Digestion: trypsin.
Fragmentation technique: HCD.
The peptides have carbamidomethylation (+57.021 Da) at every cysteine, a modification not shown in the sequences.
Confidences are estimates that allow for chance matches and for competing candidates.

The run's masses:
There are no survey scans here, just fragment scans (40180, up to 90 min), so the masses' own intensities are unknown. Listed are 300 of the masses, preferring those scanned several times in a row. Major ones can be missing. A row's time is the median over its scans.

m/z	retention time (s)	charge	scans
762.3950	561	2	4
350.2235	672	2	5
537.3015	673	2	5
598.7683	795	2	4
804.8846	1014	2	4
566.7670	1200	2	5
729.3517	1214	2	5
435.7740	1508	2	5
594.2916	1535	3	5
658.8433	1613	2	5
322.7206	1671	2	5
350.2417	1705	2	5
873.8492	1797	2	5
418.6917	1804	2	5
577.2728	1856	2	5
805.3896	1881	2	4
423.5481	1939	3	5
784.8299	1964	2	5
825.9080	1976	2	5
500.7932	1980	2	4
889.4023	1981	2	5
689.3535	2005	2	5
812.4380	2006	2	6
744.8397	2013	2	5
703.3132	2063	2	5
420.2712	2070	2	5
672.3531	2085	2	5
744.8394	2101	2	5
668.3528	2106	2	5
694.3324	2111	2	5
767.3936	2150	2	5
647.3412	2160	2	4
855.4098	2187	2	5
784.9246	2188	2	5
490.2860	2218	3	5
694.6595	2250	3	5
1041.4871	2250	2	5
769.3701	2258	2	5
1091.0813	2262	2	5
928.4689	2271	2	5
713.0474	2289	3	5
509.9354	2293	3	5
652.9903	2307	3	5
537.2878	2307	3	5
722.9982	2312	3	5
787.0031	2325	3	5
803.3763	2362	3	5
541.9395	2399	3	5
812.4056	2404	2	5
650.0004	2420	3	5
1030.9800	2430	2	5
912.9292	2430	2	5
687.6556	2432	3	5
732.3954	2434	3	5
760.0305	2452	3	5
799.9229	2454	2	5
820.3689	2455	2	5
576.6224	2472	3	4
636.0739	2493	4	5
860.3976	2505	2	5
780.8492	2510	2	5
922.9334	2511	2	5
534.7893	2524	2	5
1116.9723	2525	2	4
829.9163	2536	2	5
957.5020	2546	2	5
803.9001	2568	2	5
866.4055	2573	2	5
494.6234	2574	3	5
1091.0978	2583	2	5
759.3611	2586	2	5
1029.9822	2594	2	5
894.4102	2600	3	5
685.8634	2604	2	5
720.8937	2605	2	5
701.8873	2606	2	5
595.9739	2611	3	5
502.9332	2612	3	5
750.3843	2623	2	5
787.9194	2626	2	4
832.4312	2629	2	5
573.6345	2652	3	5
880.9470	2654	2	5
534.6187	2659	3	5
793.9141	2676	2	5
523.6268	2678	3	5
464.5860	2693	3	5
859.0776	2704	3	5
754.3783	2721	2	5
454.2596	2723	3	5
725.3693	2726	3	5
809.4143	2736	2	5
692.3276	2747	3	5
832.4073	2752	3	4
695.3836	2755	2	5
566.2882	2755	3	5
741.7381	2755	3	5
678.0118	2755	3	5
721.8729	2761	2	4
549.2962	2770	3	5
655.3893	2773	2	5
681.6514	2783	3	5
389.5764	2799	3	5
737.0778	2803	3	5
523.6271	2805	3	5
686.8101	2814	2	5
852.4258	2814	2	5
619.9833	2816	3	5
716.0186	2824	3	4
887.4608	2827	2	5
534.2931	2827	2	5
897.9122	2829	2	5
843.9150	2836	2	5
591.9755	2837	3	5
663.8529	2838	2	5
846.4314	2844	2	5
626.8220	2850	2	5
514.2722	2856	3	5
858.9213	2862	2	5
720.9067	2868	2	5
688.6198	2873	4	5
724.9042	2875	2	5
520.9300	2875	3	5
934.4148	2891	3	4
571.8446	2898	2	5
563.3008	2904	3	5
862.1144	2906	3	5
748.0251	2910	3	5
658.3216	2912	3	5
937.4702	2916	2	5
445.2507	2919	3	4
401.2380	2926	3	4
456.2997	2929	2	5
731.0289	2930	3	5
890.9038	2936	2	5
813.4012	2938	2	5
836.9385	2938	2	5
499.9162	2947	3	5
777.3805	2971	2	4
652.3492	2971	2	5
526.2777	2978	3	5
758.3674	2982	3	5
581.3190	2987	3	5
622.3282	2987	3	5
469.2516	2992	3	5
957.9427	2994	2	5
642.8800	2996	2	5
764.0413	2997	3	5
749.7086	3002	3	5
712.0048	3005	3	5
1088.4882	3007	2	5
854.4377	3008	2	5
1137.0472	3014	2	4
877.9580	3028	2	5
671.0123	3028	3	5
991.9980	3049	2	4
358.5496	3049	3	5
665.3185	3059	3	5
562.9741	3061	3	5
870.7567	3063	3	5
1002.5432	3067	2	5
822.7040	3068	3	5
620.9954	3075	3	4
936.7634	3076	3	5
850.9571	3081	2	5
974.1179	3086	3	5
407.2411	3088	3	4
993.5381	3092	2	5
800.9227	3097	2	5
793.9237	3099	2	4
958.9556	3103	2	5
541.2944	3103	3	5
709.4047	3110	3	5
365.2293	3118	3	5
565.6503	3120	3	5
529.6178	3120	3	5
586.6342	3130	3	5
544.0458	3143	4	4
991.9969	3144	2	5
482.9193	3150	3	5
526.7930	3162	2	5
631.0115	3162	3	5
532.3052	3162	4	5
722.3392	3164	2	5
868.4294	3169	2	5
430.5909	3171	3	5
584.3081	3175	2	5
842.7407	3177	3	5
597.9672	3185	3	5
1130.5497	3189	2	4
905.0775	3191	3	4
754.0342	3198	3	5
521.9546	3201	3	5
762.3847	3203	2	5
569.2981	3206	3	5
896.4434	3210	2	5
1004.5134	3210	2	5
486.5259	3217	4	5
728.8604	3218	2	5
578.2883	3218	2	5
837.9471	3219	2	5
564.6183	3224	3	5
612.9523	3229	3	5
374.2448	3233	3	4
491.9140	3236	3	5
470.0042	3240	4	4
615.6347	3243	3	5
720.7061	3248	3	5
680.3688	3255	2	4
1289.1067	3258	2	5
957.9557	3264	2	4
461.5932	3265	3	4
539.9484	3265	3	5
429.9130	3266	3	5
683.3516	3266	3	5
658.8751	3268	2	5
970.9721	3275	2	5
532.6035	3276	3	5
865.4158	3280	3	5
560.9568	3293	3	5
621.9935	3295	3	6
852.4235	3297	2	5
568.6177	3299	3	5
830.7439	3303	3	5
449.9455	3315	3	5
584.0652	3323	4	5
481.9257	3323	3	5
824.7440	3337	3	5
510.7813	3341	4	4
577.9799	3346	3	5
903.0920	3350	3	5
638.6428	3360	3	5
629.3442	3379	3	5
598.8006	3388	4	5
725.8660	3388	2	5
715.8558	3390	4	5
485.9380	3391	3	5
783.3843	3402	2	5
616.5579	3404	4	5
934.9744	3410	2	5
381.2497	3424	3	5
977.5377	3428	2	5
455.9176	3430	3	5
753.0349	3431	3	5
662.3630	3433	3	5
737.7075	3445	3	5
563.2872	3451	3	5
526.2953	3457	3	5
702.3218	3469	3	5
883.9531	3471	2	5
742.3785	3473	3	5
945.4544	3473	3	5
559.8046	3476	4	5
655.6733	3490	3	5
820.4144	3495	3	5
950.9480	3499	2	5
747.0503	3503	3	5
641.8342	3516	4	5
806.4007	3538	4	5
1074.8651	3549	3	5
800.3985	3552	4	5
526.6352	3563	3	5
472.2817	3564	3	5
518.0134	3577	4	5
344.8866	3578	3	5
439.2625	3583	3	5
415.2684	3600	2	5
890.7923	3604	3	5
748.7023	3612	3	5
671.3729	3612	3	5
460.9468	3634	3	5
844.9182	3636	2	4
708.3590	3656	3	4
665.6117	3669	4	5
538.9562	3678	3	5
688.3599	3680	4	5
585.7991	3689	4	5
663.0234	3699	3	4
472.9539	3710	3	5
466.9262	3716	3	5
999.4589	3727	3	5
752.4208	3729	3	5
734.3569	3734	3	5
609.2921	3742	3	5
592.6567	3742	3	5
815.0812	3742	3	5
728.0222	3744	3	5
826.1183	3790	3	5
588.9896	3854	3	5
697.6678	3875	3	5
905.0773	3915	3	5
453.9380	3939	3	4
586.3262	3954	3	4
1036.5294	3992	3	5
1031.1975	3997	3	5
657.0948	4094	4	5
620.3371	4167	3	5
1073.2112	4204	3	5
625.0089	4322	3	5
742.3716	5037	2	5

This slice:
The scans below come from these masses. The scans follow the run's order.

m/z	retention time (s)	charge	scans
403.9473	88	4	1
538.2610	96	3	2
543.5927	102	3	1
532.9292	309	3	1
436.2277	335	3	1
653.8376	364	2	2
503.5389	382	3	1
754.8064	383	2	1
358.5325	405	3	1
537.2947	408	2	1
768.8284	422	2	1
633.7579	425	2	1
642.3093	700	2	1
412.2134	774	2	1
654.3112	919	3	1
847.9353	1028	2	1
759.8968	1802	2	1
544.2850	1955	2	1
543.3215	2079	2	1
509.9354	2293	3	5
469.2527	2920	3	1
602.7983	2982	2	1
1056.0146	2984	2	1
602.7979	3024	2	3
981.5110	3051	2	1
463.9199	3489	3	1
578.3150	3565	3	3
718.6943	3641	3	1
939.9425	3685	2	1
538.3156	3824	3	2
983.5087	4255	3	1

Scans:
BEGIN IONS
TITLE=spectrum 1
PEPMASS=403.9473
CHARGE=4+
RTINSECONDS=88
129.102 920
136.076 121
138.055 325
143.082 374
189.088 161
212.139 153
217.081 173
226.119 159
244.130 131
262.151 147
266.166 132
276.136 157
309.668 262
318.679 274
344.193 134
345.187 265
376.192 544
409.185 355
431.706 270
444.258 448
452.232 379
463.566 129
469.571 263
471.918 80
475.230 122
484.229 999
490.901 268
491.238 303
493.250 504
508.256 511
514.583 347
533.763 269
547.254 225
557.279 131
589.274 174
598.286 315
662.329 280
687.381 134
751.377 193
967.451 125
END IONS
Peptide matches:
1) AAM(ox)KEVSEDKVM(ox)SR, secure
Annotated peaks: [(143.082, "b2+"), (189.088, "internal SE-CO"), (217.081, "internal SE"), (226.119, "b3-CH4SO+"), (244.130, "internal DK"), (262.151, "y2+"), (276.136, "internal M(ox)K"), (318.679, "y5++"), (344.193, "y6-CH4SO++"), (345.187, "y3-CH4SO+"), (376.192, "y6++"), (409.185, "y3+"), (431.706, "b8++"), (444.258, "y4-CH4SO+"), (452.232, "y8-CH4SO++"), (484.229, "y8++"), (490.901, "y12+++"), (491.238, "y12+++ iso1"), (508.256, "y4+"), (514.583, "y13+++"), (533.763, "y9++"), (547.254, "b5+"), (589.274, "y10-H2O++"), (598.286, "y10++"), (662.329, "y11++"), (687.381, "y6-CH4SO+"), (751.377, "y6+"), (967.451, "y8+")]

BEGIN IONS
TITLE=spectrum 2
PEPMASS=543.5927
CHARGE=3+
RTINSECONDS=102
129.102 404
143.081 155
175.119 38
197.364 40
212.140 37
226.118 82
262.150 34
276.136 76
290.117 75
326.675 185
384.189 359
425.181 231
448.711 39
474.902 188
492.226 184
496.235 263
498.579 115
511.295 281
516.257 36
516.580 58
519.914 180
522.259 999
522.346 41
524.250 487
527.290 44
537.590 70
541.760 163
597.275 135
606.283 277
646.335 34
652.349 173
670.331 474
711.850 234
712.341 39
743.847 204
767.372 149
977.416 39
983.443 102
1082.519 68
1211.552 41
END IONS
Compared with scan 1, the neutral mass is about 16.00 Da heavier. Shared peaks include that scan's b2+ and y2+. Moved by the same mass, divided by the ion's charge: that scan's y3+ to 425.181, y4+ to 524.250, y5++ to 326.675, y6+ to 767.372, y6++ to 384.189.
Peptide matches:
1) AAM(ox)KEVSEDKVM(diox)SR, probable
Annotated peaks: [(143.081, "b2+"), (175.119, "y1+"), (226.118, "b3-CH4SO+"), (262.150, "y2+"), (276.136, "internal M(ox)K"), (290.117, "b3+"), (326.675, "y5++"), (384.189, "y6++"), (425.181, "y3+"), (448.711, "y7++"), (492.226, "y8++"), (496.235, "y12+++"), (519.914, "y13+++"), (522.259, "p-CH4SO+++"), (524.250, "y4+"), (537.590, "p-H2O+++"), (541.760, "y9++"), (597.275, "y10-H2O++"), (606.283, "y10++"), (652.349, "y5+"), (670.331, "y11++"), (711.850, "y12-CH4SO++"), (743.847, "y12++"), (767.372, "y6+"), (977.416, "b9+"), (983.443, "y8+"), (1082.519, "y9+"), (1211.552, "y10+")]

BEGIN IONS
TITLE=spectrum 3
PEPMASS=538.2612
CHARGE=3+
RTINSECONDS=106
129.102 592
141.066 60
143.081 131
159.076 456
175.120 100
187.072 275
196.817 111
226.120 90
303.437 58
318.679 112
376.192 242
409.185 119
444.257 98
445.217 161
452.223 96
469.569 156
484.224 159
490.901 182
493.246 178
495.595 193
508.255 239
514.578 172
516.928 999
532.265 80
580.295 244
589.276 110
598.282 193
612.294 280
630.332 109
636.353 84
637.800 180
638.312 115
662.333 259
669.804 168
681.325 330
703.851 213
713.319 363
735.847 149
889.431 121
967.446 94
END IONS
The same neutral mass as scan 1, in a different charge state and at about the same time. Recurring here: scan 1's y5++, y6++, y8+, y8++, y10++, y11++, y12+++ and y13+++.
Peptide matches:
1) AAM(ox)KEVSEDKVM(ox)SR, secure
Annotated peaks: [(143.081, "b2+"), (175.120, "y1+"), (226.120, "b3-CH4SO+"), (318.679, "y5++"), (376.192, "y6++"), (409.185, "y3+"), (444.257, "y4-CH4SO+"), (484.224, "y8++"), (490.901, "y12+++"), (508.255, "y4+"), (514.578, "y13+++"), (516.928, "p-CH4SO+++"), (532.265, "p-H2O+++"), (589.276, "y10-H2O++"), (598.282, "y10++"), (630.332, "y11-CH4SO++"), (636.353, "y5+"), (662.333, "y11++"), (703.851, "y12-CH4SO++"), (735.847, "y12++"), (967.446, "y8+")]

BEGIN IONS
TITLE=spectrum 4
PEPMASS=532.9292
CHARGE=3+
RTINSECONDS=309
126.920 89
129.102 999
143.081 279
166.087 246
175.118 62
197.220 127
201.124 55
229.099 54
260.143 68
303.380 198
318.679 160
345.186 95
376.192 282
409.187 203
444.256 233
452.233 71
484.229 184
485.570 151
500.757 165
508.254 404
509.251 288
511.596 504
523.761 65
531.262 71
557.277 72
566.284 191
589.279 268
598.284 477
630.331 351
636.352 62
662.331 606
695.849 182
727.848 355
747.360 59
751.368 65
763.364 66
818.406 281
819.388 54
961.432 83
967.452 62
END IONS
Relative to scan 1, this peptide measures about 15.99 Da lighter. Recurring here: scan 1's y4+, y5++, y6+, y6++, y8+, y8++, y10++ and y11++. Shifted by that mass, divided by the ion's charge: scan 1's b5+ to 531.262, y12+++ to 485.570, y13+++ to 509.251.
Peptide matches:
1) AAMKEVSEDKVM(ox)SR, secure
Annotated peaks: [(143.081, "b2+"), (175.118, "y1+"), (260.143, "internal MK"), (318.679, "y5++"), (345.186, "y3-CH4SO+"), (376.192, "y6++"), (409.187, "y3+"), (444.256, "y4-CH4SO+"), (452.233, "y8-CH4SO++"), (484.229, "y8++"), (485.570, "y12+++"), (508.254, "y4+"), (509.251, "y13+++"), (511.596, "p-CH4SO+++"), (531.262, "b5+"), (566.284, "y10-CH4SO++"), (589.279, "y10-H2O++"), (598.284, "y10++"), (630.331, "b6+"), (636.352, "y5+"), (662.331, "y11++"), (695.849, "y12-CH4SO++"), (727.848, "y12++"), (751.368, "y6+"), (763.364, "y13++"), (961.432, "b9+"), (967.452, "y8+")]

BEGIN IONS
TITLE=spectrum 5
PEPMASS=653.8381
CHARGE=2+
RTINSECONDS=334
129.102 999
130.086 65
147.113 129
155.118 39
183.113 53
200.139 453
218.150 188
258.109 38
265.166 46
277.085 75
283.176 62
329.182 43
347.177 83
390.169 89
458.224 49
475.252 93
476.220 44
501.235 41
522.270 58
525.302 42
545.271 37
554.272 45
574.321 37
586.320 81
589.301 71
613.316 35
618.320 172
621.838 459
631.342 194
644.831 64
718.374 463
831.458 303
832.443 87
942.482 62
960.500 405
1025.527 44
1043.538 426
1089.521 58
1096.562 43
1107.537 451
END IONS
Peptide matches:
1) AKM(ox)ELSGVQEAK, secure
Annotated peaks: [(129.102, "y1-H2O+"), (130.086, "y1-NH3+"), (147.113, "y1+"), (183.113, "b2-NH3+"), (200.139, "b2+"), (218.150, "y2+"), (258.109, "internal QE"), (277.085, "internal M(ox)E"), (283.176, "b3-CH4SO+"), (329.182, "y3-H2O+"), (347.177, "b3+"), (390.169, "internal M(ox)EL"), (458.224, "y4-NH3+"), (475.252, "y4+"), (476.220, "b4+"), (522.270, "y10-CH4SO++"), (525.302, "b5-CH4SO+"), (545.271, "b10++"), (554.272, "y10++"), (574.321, "y5+"), (586.320, "y11-CH4SO++"), (589.301, "b5+"), (618.320, "y11++"), (621.838, "p-CH4SO++"), (631.342, "y6+"), (644.831, "p-H2O++"), (718.374, "y7+"), (831.458, "y8+"), (1025.527, "b10-CH4SO+"), (1043.538, "y10-CH4SO+"), (1089.521, "b10+"), (1096.562, "b11-CH4SO+"), (1107.537, "y10+")]

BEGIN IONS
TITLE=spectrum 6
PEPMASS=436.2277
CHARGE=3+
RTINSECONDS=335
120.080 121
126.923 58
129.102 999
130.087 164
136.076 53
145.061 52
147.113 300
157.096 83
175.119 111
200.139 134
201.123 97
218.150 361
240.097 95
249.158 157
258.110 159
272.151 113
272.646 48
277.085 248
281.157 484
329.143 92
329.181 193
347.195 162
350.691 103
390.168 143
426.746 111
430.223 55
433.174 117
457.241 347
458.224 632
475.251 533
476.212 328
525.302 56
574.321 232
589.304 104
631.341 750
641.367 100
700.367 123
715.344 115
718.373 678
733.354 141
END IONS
The same neutral mass as scan 5, at another charge and at about the same time. Recurring here: scan 5's b4+, b5+, y1+, y2+, y4+, y5+, y6+ and y7+.
Peptide matches:
1) AKM(ox)ELSGVQEAK, secure
Annotated peaks: [(129.102, "y1-H2O+"), (130.087, "y1-NH3+"), (145.061, "internal SG"), (147.113, "y1+"), (157.096, "internal GV"), (200.139, "b2+"), (201.123, "y2-NH3+"), (218.150, "y2+"), (240.097, "internal QE-H2O"), (258.110, "internal QE"), (277.085, "internal M(ox)E"), (329.143, "internal QEA"), (329.181, "y3-H2O+"), (347.195, "y3+"), (350.691, "y7-H2O++"), (390.168, "internal M(ox)EL"), (430.223, "p-H2O+++"), (457.241, "y4-H2O+"), (458.224, "y4-NH3+"), (475.251, "y4+"), (476.212, "b4+"), (525.302, "b5-CH4SO+"), (574.321, "y5+"), (589.304, "b5+"), (631.341, "y6+"), (700.367, "y7-H2O+"), (715.344, "b7-H2O+"), (718.373, "y7+"), (733.354, "b7+")]

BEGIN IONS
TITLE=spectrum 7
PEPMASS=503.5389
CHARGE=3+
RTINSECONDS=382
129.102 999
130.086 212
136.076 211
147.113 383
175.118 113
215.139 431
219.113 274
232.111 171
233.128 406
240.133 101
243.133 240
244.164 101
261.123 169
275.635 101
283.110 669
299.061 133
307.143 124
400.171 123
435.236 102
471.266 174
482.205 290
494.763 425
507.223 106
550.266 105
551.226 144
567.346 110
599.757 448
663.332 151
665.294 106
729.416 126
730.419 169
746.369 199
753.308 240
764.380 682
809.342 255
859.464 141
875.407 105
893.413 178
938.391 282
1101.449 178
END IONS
Peptide matches:
1) M(ox)YPYEGSDDKCK, secure
Annotated peaks: [(129.102, "y1-H2O+"), (130.086, "y1-NH3+"), (136.076, "immonium Y"), (147.113, "y1+"), (275.635, "y4++"), (283.110, "a2+"), (307.143, "y2+"), (400.171, "y10+++"), (435.236, "y3+"), (482.205, "p-CH4SO+++"), (507.223, "b4-CH4SO+"), (550.266, "y4+"), (551.226, "y9++"), (599.757, "y10++"), (665.294, "y5+"), (809.342, "y7+"), (938.391, "y8+"), (1101.449, "y9+")]

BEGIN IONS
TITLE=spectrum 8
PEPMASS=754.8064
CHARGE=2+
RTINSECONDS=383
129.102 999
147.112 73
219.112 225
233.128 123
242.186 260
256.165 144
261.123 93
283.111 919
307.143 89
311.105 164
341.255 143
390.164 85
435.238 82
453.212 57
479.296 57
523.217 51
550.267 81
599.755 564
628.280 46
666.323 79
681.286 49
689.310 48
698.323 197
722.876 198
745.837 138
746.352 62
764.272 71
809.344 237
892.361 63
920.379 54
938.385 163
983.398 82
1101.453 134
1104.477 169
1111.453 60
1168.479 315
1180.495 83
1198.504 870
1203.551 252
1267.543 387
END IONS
The same neutral mass as scan 7, at another charge and at about the same time. Recurring here: that scan's y1+, y2+, y3+, y4+, y7+, y8+, y9+ and y10++.
Peptide matches:
1) M(ox)YPYEGSDDKCK, secure
Annotated peaks: [(129.102, "y1-H2O+"), (147.112, "y1+"), (233.128, "internal YP-CO"), (261.123, "internal YP"), (283.111, "a2+"), (307.143, "y2+"), (311.105, "b2+"), (390.164, "internal PYE"), (435.238, "y3+"), (550.267, "y4+"), (599.755, "y10++"), (681.286, "y11++"), (809.344, "y7+"), (920.379, "y8-H2O+"), (938.385, "y8+"), (1101.453, "y9+"), (1180.495, "y10-H2O+"), (1198.504, "y10+")]
Another precursor seems to contribute: IKVGGATETEM(ox)NDK, 2+, precursor 754.87. Ions: b2+ 242.186, b3+ 341.255, y4+ 523.217, y8+ 983.398, y10+ 1111.453, y11+ 1168.479, y12+ 1267.543

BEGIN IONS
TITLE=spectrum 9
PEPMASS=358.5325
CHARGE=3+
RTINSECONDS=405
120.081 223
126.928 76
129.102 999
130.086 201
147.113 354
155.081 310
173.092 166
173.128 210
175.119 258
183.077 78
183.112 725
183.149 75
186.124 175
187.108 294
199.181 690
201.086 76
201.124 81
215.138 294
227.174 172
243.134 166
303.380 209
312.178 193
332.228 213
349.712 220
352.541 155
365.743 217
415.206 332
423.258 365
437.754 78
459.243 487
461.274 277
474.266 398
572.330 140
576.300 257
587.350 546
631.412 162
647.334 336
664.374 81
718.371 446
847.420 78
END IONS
Peptide matches:
1) LLEAADEGKK, secure
Annotated peaks: [(129.102, "y1-H2O+"), (130.086, "y1-NH3+"), (147.113, "y1+"), (199.181, "a2+"), (227.174, "b2+"), (332.228, "y3+"), (415.206, "y8-H2O++"), (461.274, "y4+"), (576.300, "y5+"), (647.334, "y6+"), (718.371, "y7+"), (847.420, "y8+")]

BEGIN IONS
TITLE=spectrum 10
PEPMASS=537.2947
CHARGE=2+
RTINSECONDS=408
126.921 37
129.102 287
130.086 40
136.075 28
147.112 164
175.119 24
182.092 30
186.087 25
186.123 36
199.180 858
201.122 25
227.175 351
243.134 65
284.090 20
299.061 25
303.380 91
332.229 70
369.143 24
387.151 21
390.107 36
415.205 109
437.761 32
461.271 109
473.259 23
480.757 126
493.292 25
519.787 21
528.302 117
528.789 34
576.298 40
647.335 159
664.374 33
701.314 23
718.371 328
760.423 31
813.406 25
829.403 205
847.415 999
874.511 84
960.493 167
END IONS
Same neutral mass as scan 9, at another charge and at about the same time. Recurring here: scan 9's b2+, y1+, y3+, y4+, y5+, y6+, y7+ and y8+.
Peptide matches:
1) LLEAADEGKK, secure
Annotated peaks: [(129.102, "y1-H2O+"), (130.086, "y1-NH3+"), (147.112, "y1+"), (186.123, "internal GK"), (199.180, "a2+"), (227.175, "b2+"), (243.134, "internal LE"), (332.229, "y3+"), (387.151, "internal EAAD"), (415.205, "y8-H2O++"), (461.271, "y4+"), (480.757, "y9++"), (576.298, "y5+"), (647.335, "y6+"), (718.371, "y7+"), (829.403, "y8-H2O+"), (847.415, "y8+"), (960.493, "y9+")]

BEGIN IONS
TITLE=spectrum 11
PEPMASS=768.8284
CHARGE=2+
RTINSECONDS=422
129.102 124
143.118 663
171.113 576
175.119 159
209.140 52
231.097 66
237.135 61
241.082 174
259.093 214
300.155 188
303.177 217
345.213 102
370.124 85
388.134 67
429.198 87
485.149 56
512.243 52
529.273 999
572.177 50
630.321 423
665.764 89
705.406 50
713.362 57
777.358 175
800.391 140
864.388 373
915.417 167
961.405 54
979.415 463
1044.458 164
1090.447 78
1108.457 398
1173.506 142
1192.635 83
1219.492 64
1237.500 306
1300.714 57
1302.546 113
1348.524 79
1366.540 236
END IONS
Peptide matches:
1) AVEEEDSM(ox)TPEQR, secure
Annotated peaks: [(143.118, "a2+"), (171.113, "b2+"), (175.119, "y1+"), (231.097, "internal EE-CO"), (241.082, "internal EE-H2O"), (259.093, "internal EE"), (300.155, "b3+"), (303.177, "y2+"), (370.124, "internal EEE-H2O"), (388.134, "internal EEE"), (429.198, "b4+"), (512.243, "y4-NH3+"), (529.273, "y4+"), (630.321, "y5+"), (713.362, "y6-CH4SO+"), (777.358, "y6+"), (800.391, "y7-CH4SO+"), (864.388, "y7+"), (915.417, "y8-CH4SO+"), (961.405, "y8-H2O+"), (979.415, "y8+"), (1044.458, "y9-CH4SO+"), (1090.447, "y9-H2O+"), (1108.457, "y9+"), (1173.506, "y10-CH4SO+"), (1219.492, "y10-H2O+"), (1237.500, "y10+"), (1302.546, "y11-CH4SO+"), (1348.524, "y11-H2O+"), (1366.540, "y11+")]

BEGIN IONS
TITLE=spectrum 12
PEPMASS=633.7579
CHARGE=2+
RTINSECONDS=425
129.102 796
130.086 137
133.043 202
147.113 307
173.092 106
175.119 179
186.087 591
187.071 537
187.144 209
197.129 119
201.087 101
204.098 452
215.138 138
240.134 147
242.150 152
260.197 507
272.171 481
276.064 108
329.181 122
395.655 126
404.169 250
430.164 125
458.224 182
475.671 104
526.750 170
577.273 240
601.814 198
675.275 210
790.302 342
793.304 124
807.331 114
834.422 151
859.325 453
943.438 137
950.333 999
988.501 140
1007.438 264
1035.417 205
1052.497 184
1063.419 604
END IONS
Peptide matches:
1) KEAEGCDCLQG, secure
Annotated peaks: [(133.043, "immonium C(cam)"), (186.087, "y2-H2O+"), (187.071, "y2-NH3+"), (204.098, "y2+"), (240.134, "b2-H2O+"), (329.181, "b3+"), (395.655, "b7++"), (458.224, "b4+"), (475.671, "b8++"), (675.275, "b6+"), (790.302, "b7+"), (950.333, "b8+"), (1035.417, "a9+"), (1063.419, "b9+")]

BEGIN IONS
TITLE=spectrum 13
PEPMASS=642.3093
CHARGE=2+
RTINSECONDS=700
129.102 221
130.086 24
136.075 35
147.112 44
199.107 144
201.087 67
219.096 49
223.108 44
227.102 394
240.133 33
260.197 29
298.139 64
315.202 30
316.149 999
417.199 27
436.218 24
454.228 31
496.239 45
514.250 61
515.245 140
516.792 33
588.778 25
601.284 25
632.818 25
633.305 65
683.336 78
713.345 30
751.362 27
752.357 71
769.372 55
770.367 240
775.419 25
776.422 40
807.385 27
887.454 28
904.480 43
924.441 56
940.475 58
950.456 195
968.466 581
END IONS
Peptide matches:
1) KEGEAPASPTPEA, secure
Annotated peaks: [(199.107, "internal PT"), (201.087, "y2-H2O+"), (219.096, "y2+"), (227.102, "internal PE"), (240.133, "b2-H2O+"), (298.139, "b3-NH3+"), (316.149, "y3+"), (417.199, "y4+"), (454.228, "internal PASPT"), (496.239, "y5-H2O+"), (514.250, "y5+"), (515.245, "b5+"), (588.778, "b12-H2O++"), (601.284, "y6+"), (633.305, "p-H2O++"), (683.336, "b7+"), (751.362, "y8-H2O+"), (752.357, "b8-H2O+"), (769.372, "y8+"), (770.367, "b8+"), (940.475, "a10+"), (950.456, "b10-H2O+"), (968.466, "b10+")]

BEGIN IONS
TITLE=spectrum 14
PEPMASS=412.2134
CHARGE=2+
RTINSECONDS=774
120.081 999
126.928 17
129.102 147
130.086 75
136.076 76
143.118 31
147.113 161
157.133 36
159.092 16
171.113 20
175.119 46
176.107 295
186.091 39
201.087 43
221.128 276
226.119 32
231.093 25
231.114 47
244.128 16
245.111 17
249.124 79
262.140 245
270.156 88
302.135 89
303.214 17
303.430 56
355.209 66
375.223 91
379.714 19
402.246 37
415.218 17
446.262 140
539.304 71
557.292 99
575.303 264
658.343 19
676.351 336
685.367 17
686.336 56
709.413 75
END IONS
Peptide matches:
1) FTEAIDK, probable
Annotated peaks: [(120.081, "immonium F"), (129.102, "y1-H2O+"), (130.086, "y1-NH3+"), (147.113, "y1+"), (201.087, "internal EA"), (221.128, "a2+"), (231.114, "b2-H2O+"), (244.128, "y2-H2O+"), (245.111, "y2-NH3+"), (249.124, "b2+"), (262.140, "y2+"), (302.135, "internal TEA"), (375.223, "y3+"), (415.218, "internal TEAI"), (446.262, "y4+"), (557.292, "y5-H2O+"), (575.303, "y5+"), (658.343, "y6-H2O+"), (676.351, "y6+")]

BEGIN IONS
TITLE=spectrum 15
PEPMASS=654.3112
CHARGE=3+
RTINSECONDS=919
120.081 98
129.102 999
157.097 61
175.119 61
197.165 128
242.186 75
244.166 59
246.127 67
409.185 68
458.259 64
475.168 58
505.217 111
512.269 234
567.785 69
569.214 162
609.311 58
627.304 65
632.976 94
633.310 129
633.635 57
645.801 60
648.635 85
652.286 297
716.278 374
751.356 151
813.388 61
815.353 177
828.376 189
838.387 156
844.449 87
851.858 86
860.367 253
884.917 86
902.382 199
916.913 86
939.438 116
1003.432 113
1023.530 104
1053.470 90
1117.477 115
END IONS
Peptide matches:
1) KITDEEKNTSVFCSM(ox)R, secure
Annotated peaks: [(120.081, "immonium F"), (175.119, "y1+"), (242.186, "b2+"), (409.185, "y3+"), (458.259, "b4+"), (475.168, "internal TDEE"), (505.217, "y4-CH4SO+"), (569.214, "y4+"), (632.976, "p-CH4SO+++"), (633.310, "p-CH4SO+++ iso1"), (648.635, "p-NH3+++"), (652.286, "y5-CH4SO+"), (716.278, "y5+"), (751.356, "y6-CH4SO+"), (815.353, "y6+"), (838.387, "y7-CH4SO+"), (844.449, "b7+"), (851.858, "y14-NH3++"), (860.367, "y14++"), (884.917, "y15-CH4SO++"), (902.382, "y7+"), (916.913, "y15++"), (939.438, "y8-CH4SO+"), (1003.432, "y8+"), (1053.470, "y9-CH4SO+"), (1117.477, "y9+")]

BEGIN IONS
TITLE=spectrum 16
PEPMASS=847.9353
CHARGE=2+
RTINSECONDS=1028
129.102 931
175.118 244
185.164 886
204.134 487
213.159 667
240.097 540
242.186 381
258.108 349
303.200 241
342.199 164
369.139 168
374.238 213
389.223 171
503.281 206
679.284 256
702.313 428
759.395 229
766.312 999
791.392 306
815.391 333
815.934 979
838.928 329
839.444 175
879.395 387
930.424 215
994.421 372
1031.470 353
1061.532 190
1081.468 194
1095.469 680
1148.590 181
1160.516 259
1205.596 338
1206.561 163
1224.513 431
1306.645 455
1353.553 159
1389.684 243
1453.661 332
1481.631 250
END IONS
Peptide matches:
1) IKM(ox)TGSSEASAIEAVGK, secure
Annotated peaks: [(129.102, "y1-H2O+"), (204.134, "y2+"), (242.186, "b2+"), (303.200, "y3+"), (374.238, "y4+"), (389.223, "b3+"), (503.281, "y5+"), (759.395, "y16-CH4SO++"), (791.392, "y16++"), (815.934, "p-CH4SO++"), (838.928, "p-H2O++"), (1205.596, "y13+"), (1306.645, "y14+"), (1389.684, "y15-CH4SO+")]

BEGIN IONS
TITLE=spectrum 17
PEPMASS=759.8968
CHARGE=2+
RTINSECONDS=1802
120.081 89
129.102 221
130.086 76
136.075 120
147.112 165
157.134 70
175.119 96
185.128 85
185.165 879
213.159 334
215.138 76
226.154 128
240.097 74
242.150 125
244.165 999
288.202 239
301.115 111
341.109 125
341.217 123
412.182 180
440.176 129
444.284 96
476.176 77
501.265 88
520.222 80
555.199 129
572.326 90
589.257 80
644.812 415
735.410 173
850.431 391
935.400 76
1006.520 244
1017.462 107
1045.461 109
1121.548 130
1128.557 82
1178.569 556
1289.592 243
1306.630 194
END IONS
Peptide matches:
1) VIQGDGVDYQSIPK, secure
Annotated peaks: [(129.102, "y1-H2O+"), (130.086, "y1-NH3+"), (136.075, "immonium Y"), (147.112, "y1+"), (185.165, "a2+"), (213.159, "b2+"), (226.154, "y2-H2O+"), (242.150, "internal IQ"), (244.165, "y2+"), (301.115, "internal QGD"), (341.217, "b3+"), (444.284, "y4+"), (644.812, "y12-H2O++"), (735.410, "y6+"), (850.431, "y7+"), (1006.520, "y9+"), (1121.548, "y10+"), (1178.569, "y11+"), (1289.592, "y12-NH3+"), (1306.630, "y12+")]

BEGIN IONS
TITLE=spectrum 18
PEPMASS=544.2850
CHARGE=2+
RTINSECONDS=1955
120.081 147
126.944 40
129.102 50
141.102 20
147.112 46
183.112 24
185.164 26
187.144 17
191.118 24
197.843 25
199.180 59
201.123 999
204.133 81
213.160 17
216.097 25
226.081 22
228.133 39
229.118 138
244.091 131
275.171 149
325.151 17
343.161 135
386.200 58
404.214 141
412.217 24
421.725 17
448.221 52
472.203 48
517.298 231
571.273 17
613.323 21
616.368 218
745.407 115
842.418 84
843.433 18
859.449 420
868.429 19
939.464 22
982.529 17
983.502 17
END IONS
Peptide matches:
1) DINEVIEAGK, secure
Annotated peaks: [(129.102, "y1-H2O+"), (147.112, "y1+"), (185.164, "internal VI-CO"), (201.123, "a2+"), (204.133, "y2+"), (213.160, "internal VI"), (216.097, "internal NE-CO"), (226.081, "internal NE-H2O"), (228.133, "internal IN"), (229.118, "b2+"), (244.091, "internal NE"), (275.171, "y3+"), (325.151, "b3-H2O+"), (343.161, "b3+"), (386.200, "y4-H2O+"), (404.214, "y4+"), (472.203, "b4+"), (517.298, "y5+"), (571.273, "b5+"), (616.368, "y6+"), (745.407, "y7+"), (842.418, "y8-NH3+"), (859.449, "y8+")]

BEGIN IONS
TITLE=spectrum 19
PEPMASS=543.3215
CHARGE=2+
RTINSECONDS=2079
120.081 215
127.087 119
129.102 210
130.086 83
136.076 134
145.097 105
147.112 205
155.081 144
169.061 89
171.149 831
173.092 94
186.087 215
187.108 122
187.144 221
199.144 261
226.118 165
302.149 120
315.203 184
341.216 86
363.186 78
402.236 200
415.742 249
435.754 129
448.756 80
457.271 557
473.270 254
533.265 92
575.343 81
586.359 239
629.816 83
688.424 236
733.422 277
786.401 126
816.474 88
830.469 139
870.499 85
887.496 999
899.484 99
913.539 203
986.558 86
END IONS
Peptide matches:
1) VVGPFLASPAK, uncertain
2) VVGPFIASPAK, uncertain
Mass alone cannot separate the I and L versions.
Annotated peaks for the first candidate: [(120.081, "immonium F"), (127.087, "internal GP-CO"), (129.102, "y1-H2O+"), (130.086, "y1-NH3+"), (147.112, "y1+"), (155.081, "internal GP"), (171.149, "a2+"), (199.144, "b2+"), (302.149, "internal GPF"), (315.203, "y3+"), (402.236, "y4+"), (415.742, "y8++"), (473.270, "y5+"), (586.359, "y6+"), (733.422, "y7+"), (830.469, "y8+"), (887.496, "y9+"), (986.558, "y10+")]

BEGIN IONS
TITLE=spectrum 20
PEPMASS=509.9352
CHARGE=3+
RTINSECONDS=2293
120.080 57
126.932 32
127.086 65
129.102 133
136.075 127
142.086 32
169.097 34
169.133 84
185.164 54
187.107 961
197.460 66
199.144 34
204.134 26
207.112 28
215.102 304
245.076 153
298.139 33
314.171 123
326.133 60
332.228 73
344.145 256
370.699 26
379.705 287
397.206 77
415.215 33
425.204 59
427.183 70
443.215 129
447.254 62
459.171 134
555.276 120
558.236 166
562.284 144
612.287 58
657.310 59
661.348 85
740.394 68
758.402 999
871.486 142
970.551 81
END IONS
Peptide matches:
1) DVEDVVIPVDDKGK, secure
Annotated peaks: [(129.102, "y1-H2O+"), (187.107, "a2+"), (199.144, "internal VV"), (204.134, "y2+"), (215.102, "b2+"), (245.076, "internal ED"), (314.171, "internal DVV"), (326.133, "b3-H2O+"), (332.228, "y3+"), (344.145, "b3+"), (370.699, "y7-H2O++"), (379.705, "y7++"), (427.183, "internal PVDD"), (443.215, "internal VEDV"), (447.254, "y4+"), (459.171, "b4+"), (555.276, "internal PVDDK"), (558.236, "b5+"), (562.284, "y5+"), (657.310, "b6+"), (661.348, "y6+"), (740.394, "y7-H2O+"), (758.402, "y7+"), (871.486, "y8+"), (970.551, "y9+")]

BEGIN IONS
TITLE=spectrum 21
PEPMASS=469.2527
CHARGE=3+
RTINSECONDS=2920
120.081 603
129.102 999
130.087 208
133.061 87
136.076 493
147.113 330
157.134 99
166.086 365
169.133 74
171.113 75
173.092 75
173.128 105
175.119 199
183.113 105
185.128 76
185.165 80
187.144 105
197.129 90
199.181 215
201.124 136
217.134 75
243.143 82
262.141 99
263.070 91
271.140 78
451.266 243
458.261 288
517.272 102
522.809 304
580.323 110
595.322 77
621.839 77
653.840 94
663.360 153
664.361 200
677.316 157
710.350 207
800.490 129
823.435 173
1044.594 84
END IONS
Peptide matches:
1) VM(ox)DPFTLKPVDK, secure
Annotated peaks: [(120.081, "immonium F"), (129.102, "y1-H2O+"), (130.087, "y1-NH3+"), (147.113, "y1+"), (183.113, "b2-CH4SO+"), (262.141, "y2+"), (458.261, "y4+"), (522.809, "y9++"), (580.323, "y10++"), (621.839, "y11-CH4SO++"), (653.840, "y11++"), (800.490, "y7+")]

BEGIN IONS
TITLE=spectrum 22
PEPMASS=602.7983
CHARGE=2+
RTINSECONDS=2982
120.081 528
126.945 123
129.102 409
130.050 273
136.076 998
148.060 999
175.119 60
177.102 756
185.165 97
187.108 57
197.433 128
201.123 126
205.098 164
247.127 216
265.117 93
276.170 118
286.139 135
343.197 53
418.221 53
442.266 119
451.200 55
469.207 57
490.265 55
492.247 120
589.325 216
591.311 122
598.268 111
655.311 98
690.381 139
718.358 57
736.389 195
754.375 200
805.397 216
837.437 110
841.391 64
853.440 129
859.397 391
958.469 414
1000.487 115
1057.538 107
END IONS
Peptide matches:
1) GFYTFKDVVE, secure
Annotated peaks: [(120.081, "immonium F"), (130.050, "y1-H2O+"), (136.076, "immonium Y"), (148.060, "y1+"), (177.102, "a2+"), (205.098, "b2+"), (247.127, "y2+"), (265.117, "internal YT"), (276.170, "internal FK"), (343.197, "internal KDV"), (442.266, "internal KDVV"), (451.200, "b4-H2O+"), (469.207, "b4+"), (490.265, "internal FKDV"), (492.247, "y8-NH3++"), (589.325, "y5+"), (598.268, "b5-H2O+"), (736.389, "y6+"), (837.437, "y7+"), (841.391, "b7-H2O+"), (859.397, "b7+"), (958.469, "b8+"), (1000.487, "y8+"), (1057.538, "b9+")]

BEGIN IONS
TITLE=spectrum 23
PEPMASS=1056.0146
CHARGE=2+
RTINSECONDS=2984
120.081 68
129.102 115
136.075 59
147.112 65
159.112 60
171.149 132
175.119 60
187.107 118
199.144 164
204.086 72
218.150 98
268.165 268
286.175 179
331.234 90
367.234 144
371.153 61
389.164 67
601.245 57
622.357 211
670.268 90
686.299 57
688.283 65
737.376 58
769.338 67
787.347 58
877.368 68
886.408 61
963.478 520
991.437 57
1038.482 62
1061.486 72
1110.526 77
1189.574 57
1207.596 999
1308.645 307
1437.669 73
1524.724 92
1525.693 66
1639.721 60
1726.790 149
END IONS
Peptide matches:
1) VVSVSDSETPFPEDGYALAK, secure
Annotated peaks: [(120.081, "immonium F"), (129.102, "y1-H2O+"), (136.075, "immonium Y"), (147.112, "y1+"), (159.112, "internal VS-CO"), (171.149, "a2+"), (187.107, "internal VS"), (199.144, "b2+"), (218.150, "y2+"), (268.165, "b3-H2O+"), (286.175, "b3+"), (331.234, "y3+"), (367.234, "b4-H2O+"), (389.164, "internal SVSD"), (622.357, "y6+"), (737.376, "y7+"), (886.408, "b9-H2O+"), (963.478, "y9+"), (1110.526, "y10+"), (1189.574, "y11-H2O+"), (1207.596, "y11+"), (1308.645, "y12+"), (1437.669, "y13+"), (1524.724, "y14+"), (1639.721, "y15+"), (1726.790, "y16+")]

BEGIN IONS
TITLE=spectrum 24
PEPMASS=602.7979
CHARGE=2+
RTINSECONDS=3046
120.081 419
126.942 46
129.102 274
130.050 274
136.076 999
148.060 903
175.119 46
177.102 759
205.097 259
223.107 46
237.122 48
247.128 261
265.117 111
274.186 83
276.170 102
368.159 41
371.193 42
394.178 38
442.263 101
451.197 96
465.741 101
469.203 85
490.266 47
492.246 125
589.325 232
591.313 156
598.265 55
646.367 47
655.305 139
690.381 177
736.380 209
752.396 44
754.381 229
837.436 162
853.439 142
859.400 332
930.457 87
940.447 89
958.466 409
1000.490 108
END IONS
The same precursor as scan 22. Shared peaks include that scan's b7+, b8+, y1+, y2+, y5+, y6+, y7+ and y8+.
Peptide matches:
1) GFYTFKDVVE, secure
Annotated peaks: [(120.081, "immonium F"), (130.050, "y1-H2O+"), (136.076, "immonium Y"), (148.060, "y1+"), (177.102, "a2+"), (205.097, "b2+"), (237.122, "internal YT-CO"), (247.128, "y2+"), (265.117, "internal YT"), (276.170, "internal FK"), (368.159, "b3+"), (442.263, "internal KDVV"), (451.197, "b4-H2O+"), (469.203, "b4+"), (490.266, "internal FKDV"), (492.246, "y8-NH3++"), (589.325, "y5+"), (598.265, "b5-H2O+"), (736.380, "y6+"), (837.436, "y7+"), (859.400, "b7+"), (940.447, "b8-H2O+"), (958.466, "b8+"), (1000.490, "y8+")]

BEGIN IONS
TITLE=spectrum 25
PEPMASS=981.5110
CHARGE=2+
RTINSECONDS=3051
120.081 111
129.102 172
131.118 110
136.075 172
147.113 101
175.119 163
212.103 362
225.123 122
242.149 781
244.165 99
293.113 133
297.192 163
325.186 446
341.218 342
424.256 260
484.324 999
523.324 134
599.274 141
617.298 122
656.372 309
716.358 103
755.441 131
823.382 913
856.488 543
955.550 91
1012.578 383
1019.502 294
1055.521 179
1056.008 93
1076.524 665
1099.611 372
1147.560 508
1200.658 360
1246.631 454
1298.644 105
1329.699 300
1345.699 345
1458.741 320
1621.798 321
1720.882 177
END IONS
Peptide matches:
1) IQVYEETSGVTVGDPVLR, secure
Annotated peaks: [(136.075, "immonium Y"), (175.119, "y1+"), (225.123, "b2-NH3+"), (242.149, "b2+"), (293.113, "internal YE"), (341.218, "b3+"), (484.324, "y4+"), (656.372, "y6+"), (755.441, "y7+"), (856.488, "y8+"), (955.550, "y9+"), (1012.578, "y10+"), (1099.611, "y11+"), (1200.658, "y12+"), (1329.699, "y13+"), (1458.741, "y14+"), (1621.798, "y15+"), (1720.882, "y16+")]

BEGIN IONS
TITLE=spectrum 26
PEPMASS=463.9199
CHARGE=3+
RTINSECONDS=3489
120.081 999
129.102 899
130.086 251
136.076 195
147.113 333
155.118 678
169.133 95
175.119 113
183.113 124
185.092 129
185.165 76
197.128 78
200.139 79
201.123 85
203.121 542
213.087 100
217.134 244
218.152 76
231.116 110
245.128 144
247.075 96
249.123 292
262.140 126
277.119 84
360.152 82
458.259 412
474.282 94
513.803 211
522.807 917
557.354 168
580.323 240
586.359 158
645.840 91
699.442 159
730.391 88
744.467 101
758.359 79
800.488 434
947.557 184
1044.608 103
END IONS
Against scan 21, this peptide measures about 16.00 Da lighter. Shared peaks include that scan's y1+, y2+, y4+, y7+, y9++ and y10++. Moved by the same mass, divided by the ion's charge: that scan's y11++ to 645.840.
Peptide matches:
1) VMDPFTLKPVDK, secure
Annotated peaks: [(120.081, "immonium F"), (129.102, "y1-H2O+"), (130.086, "y1-NH3+"), (147.113, "y1+"), (169.133, "internal PV-CO"), (185.092, "internal DP-CO"), (197.128, "internal PV"), (203.121, "a2+"), (213.087, "internal DP"), (217.134, "internal PF-CO"), (231.116, "b2+"), (245.128, "internal PF"), (247.075, "internal MD"), (249.123, "internal FT"), (262.140, "y2+"), (458.259, "y4+"), (474.282, "y8++"), (513.803, "y9-H2O++"), (522.807, "y9++"), (580.323, "y10++"), (586.359, "y5+"), (645.840, "y11++"), (699.442, "y6+"), (800.488, "y7+"), (947.557, "y8+"), (1044.608, "y9+")]

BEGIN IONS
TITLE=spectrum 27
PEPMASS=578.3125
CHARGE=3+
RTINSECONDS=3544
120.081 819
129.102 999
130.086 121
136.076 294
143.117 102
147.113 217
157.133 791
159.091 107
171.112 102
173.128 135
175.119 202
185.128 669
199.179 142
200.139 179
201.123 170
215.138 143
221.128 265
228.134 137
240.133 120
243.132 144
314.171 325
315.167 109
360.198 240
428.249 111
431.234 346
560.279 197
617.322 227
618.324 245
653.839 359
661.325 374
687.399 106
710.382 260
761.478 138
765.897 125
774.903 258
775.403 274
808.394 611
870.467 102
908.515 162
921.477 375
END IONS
Peptide matches:
1) VAKEIAEQFVDAVQGK at M+1, uncertain
2) VAKEIAEQ(deam)FVDAVQGK, uncertain
Either deamidation, or the instrument picked a heavier isotope.
Annotated peaks for the first candidate: [(120.081, "immonium F"), (129.102, "y1-H2O+"), (130.086, "y1-NH3+"), (143.117, "a2+"), (147.113, "y1+"), (171.112, "b2+"), (315.167, "y3-NH3+"), (428.249, "b4+"), (617.322, "y6+"), (618.324, "y6+ iso1")]

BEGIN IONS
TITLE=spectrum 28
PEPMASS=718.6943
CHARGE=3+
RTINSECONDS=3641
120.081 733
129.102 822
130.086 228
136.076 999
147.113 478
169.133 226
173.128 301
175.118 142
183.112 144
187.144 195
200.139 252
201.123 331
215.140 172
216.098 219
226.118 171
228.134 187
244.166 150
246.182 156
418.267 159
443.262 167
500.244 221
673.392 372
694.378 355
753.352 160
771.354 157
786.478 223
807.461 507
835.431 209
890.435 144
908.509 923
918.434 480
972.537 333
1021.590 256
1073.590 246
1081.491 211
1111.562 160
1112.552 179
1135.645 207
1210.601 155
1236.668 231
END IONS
Peptide matches:
1) IRDDPSSFYTGELAQDIVK, secure
Annotated peaks: [(120.081, "immonium F"), (129.102, "y1-H2O+"), (130.086, "y1-NH3+"), (136.076, "immonium Y"), (147.113, "y1+"), (246.182, "y2+"), (500.244, "b4+"), (673.392, "y6+"), (753.352, "b7-H2O+"), (771.354, "b7+"), (786.478, "y7+"), (890.435, "a8+"), (918.434, "b8+"), (972.537, "y9+"), (1073.590, "y10+"), (1081.491, "b9+"), (1236.668, "y11+")]

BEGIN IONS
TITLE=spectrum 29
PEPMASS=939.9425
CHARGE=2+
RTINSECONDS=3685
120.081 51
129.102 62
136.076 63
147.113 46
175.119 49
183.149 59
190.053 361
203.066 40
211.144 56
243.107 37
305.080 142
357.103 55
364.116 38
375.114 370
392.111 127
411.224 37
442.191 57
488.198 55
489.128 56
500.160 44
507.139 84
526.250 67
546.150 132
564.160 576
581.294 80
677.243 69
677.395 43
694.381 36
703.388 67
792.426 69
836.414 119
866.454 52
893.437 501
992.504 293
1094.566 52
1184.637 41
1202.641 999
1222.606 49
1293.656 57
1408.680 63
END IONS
Peptide matches:
1) (ac)-M(ox)DSDGLPIVGPNVDYTK, secure
Annotated peaks: [(129.102, "y1-H2O+"), (136.076, "immonium Y"), (147.113, "y1+"), (183.149, "internal LP-CO"), (190.053, "b1+"), (203.066, "internal DS"), (211.144, "internal LP"), (305.080, "b2+"), (364.116, "a3+"), (375.114, "internal DSDG"), (392.111, "b3+"), (411.224, "y3+"), (489.128, "b4-H2O+"), (500.160, "b5-CH4SO+"), (507.139, "b4+"), (526.250, "y4+"), (546.150, "b5-H2O+"), (564.160, "b5+"), (677.243, "b6+"), (836.414, "y7+"), (893.437, "y8+"), (992.504, "y9+"), (1184.637, "y11-H2O+"), (1202.641, "y11+")]

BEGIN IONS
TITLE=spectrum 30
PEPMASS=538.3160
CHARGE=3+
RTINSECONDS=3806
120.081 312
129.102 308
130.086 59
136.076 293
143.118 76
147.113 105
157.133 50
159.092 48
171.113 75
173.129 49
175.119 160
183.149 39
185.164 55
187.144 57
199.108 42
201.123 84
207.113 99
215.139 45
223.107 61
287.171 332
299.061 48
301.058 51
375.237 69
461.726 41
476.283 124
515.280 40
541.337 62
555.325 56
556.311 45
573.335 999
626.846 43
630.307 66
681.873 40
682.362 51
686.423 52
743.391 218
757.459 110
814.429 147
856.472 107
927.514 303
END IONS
Peptide matches:
1) SGELKDIIAIPTSIR, secure
Annotated peaks: [(171.113, "internal PT-CO"), (173.129, "internal SI-CO"), (175.119, "y1+"), (199.108, "internal PT"), (201.123, "internal SI"), (287.171, "y5++"), (375.237, "y3+"), (476.283, "y4+"), (515.280, "b5+"), (555.325, "y5-H2O+"), (556.311, "y5-NH3+"), (573.335, "y5+"), (630.307, "b6+"), (686.423, "y6+"), (743.391, "b7+"), (757.459, "y7+"), (856.472, "b8+"), (927.514, "b9+")]

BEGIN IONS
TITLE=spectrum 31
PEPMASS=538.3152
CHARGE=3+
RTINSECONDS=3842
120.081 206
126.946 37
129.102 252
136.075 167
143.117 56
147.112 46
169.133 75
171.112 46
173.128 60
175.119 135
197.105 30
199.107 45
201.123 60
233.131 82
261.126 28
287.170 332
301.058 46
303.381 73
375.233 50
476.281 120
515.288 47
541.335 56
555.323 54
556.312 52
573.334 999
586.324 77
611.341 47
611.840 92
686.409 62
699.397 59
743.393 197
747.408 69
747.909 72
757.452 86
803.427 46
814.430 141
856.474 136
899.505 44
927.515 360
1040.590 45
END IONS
The same precursor as scan 30. The peaks in common include that scan's b9+, y1+, y3+, y4+, y5+, y5++, y6+ and y7+.
Peptide matches:
1) SGELKDIIAIPTSIR, secure
Annotated peaks: [(171.112, "internal PT-CO"), (173.128, "internal SI-CO"), (175.119, "y1+"), (199.107, "internal PT"), (201.123, "internal SI"), (287.170, "y5++"), (375.233, "y3+"), (476.281, "y4+"), (515.288, "b5+"), (555.323, "y5-H2O+"), (556.312, "y5-NH3+"), (573.334, "y5+"), (611.341, "b12-NH3++"), (686.409, "y6+"), (743.393, "b7+"), (757.452, "y7+"), (856.474, "b8+"), (927.515, "b9+"), (1040.590, "b10+")]

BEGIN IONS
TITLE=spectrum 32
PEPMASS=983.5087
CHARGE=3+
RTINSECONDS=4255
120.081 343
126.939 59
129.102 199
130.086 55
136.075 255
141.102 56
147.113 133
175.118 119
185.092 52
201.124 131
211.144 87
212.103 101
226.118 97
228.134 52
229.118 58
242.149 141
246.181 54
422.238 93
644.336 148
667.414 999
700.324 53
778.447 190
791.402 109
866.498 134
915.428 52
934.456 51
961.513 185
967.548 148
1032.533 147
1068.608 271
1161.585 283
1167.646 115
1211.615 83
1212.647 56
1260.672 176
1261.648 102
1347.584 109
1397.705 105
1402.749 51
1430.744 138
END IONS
Peptide matches:
1) IQASNDAGPGSFSDVVSFVTTAQPPNIVK at M+2, probable
Annotated peaks: [(120.081, "immonium F"), (129.102, "y1-H2O+"), (130.086, "y1-NH3+"), (147.113, "y1+"), (201.124, "internal VT"), (212.103, "internal PN"), (226.118, "internal QP"), (228.134, "internal NI"), (242.149, "b2+"), (246.181, "y2+"), (422.238, "internal PPNI"), (667.414, "y6+"), (700.324, "b7+"), (778.447, "y7-NH3+"), (866.498, "y8+"), (967.548, "y9+"), (1068.608, "y10+"), (1347.584, "b14+")]

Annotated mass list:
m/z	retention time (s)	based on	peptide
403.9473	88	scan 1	AAM(ox)KEVSEDKVM(ox)SR
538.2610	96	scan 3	AAM(ox)KEVSEDKVM(ox)SR
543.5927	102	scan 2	AAM(ox)KEVSEDKVM(diox)SR
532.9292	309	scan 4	AAMKEVSEDKVM(ox)SR
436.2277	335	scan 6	AKM(ox)ELSGVQEAK
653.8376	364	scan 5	AKM(ox)ELSGVQEAK
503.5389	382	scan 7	M(ox)YPYEGSDDKCK
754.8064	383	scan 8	M(ox)YPYEGSDDKCK
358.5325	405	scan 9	LLEAADEGKK
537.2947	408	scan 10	LLEAADEGKK
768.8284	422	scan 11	AVEEEDSM(ox)TPEQR
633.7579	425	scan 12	KEAEGCDCLQG
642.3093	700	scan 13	KEGEAPASPTPEA
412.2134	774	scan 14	FTEAIDK
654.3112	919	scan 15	KITDEEKNTSVFCSM(ox)R
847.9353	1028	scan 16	IKM(ox)TGSSEASAIEAVGK
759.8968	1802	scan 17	VIQGDGVDYQSIPK
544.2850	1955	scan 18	DINEVIEAGK
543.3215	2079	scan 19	VVGPFLASPAK (I or L uncertain)
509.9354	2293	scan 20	DVEDVVIPVDDKGK
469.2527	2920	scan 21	VM(ox)DPFTLKPVDK
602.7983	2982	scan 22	GFYTFKDVVE
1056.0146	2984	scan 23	VVSVSDSETPFPEDGYALAK
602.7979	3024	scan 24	GFYTFKDVVE
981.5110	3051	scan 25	IQVYEETSGVTVGDPVLR
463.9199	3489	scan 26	VMDPFTLKPVDK
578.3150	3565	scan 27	VAKEIAEQFVDAVQGK at M+1 (only a guess)
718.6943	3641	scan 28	IRDDPSSFYTGELAQDIVK
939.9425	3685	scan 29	(ac)-M(ox)DSDGLPIVGPNVDYTK
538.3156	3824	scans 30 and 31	SGELKDIIAIPTSIR
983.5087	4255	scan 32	IQASNDAGPGSFSDVVSFVTTAQPPNIVK at M+2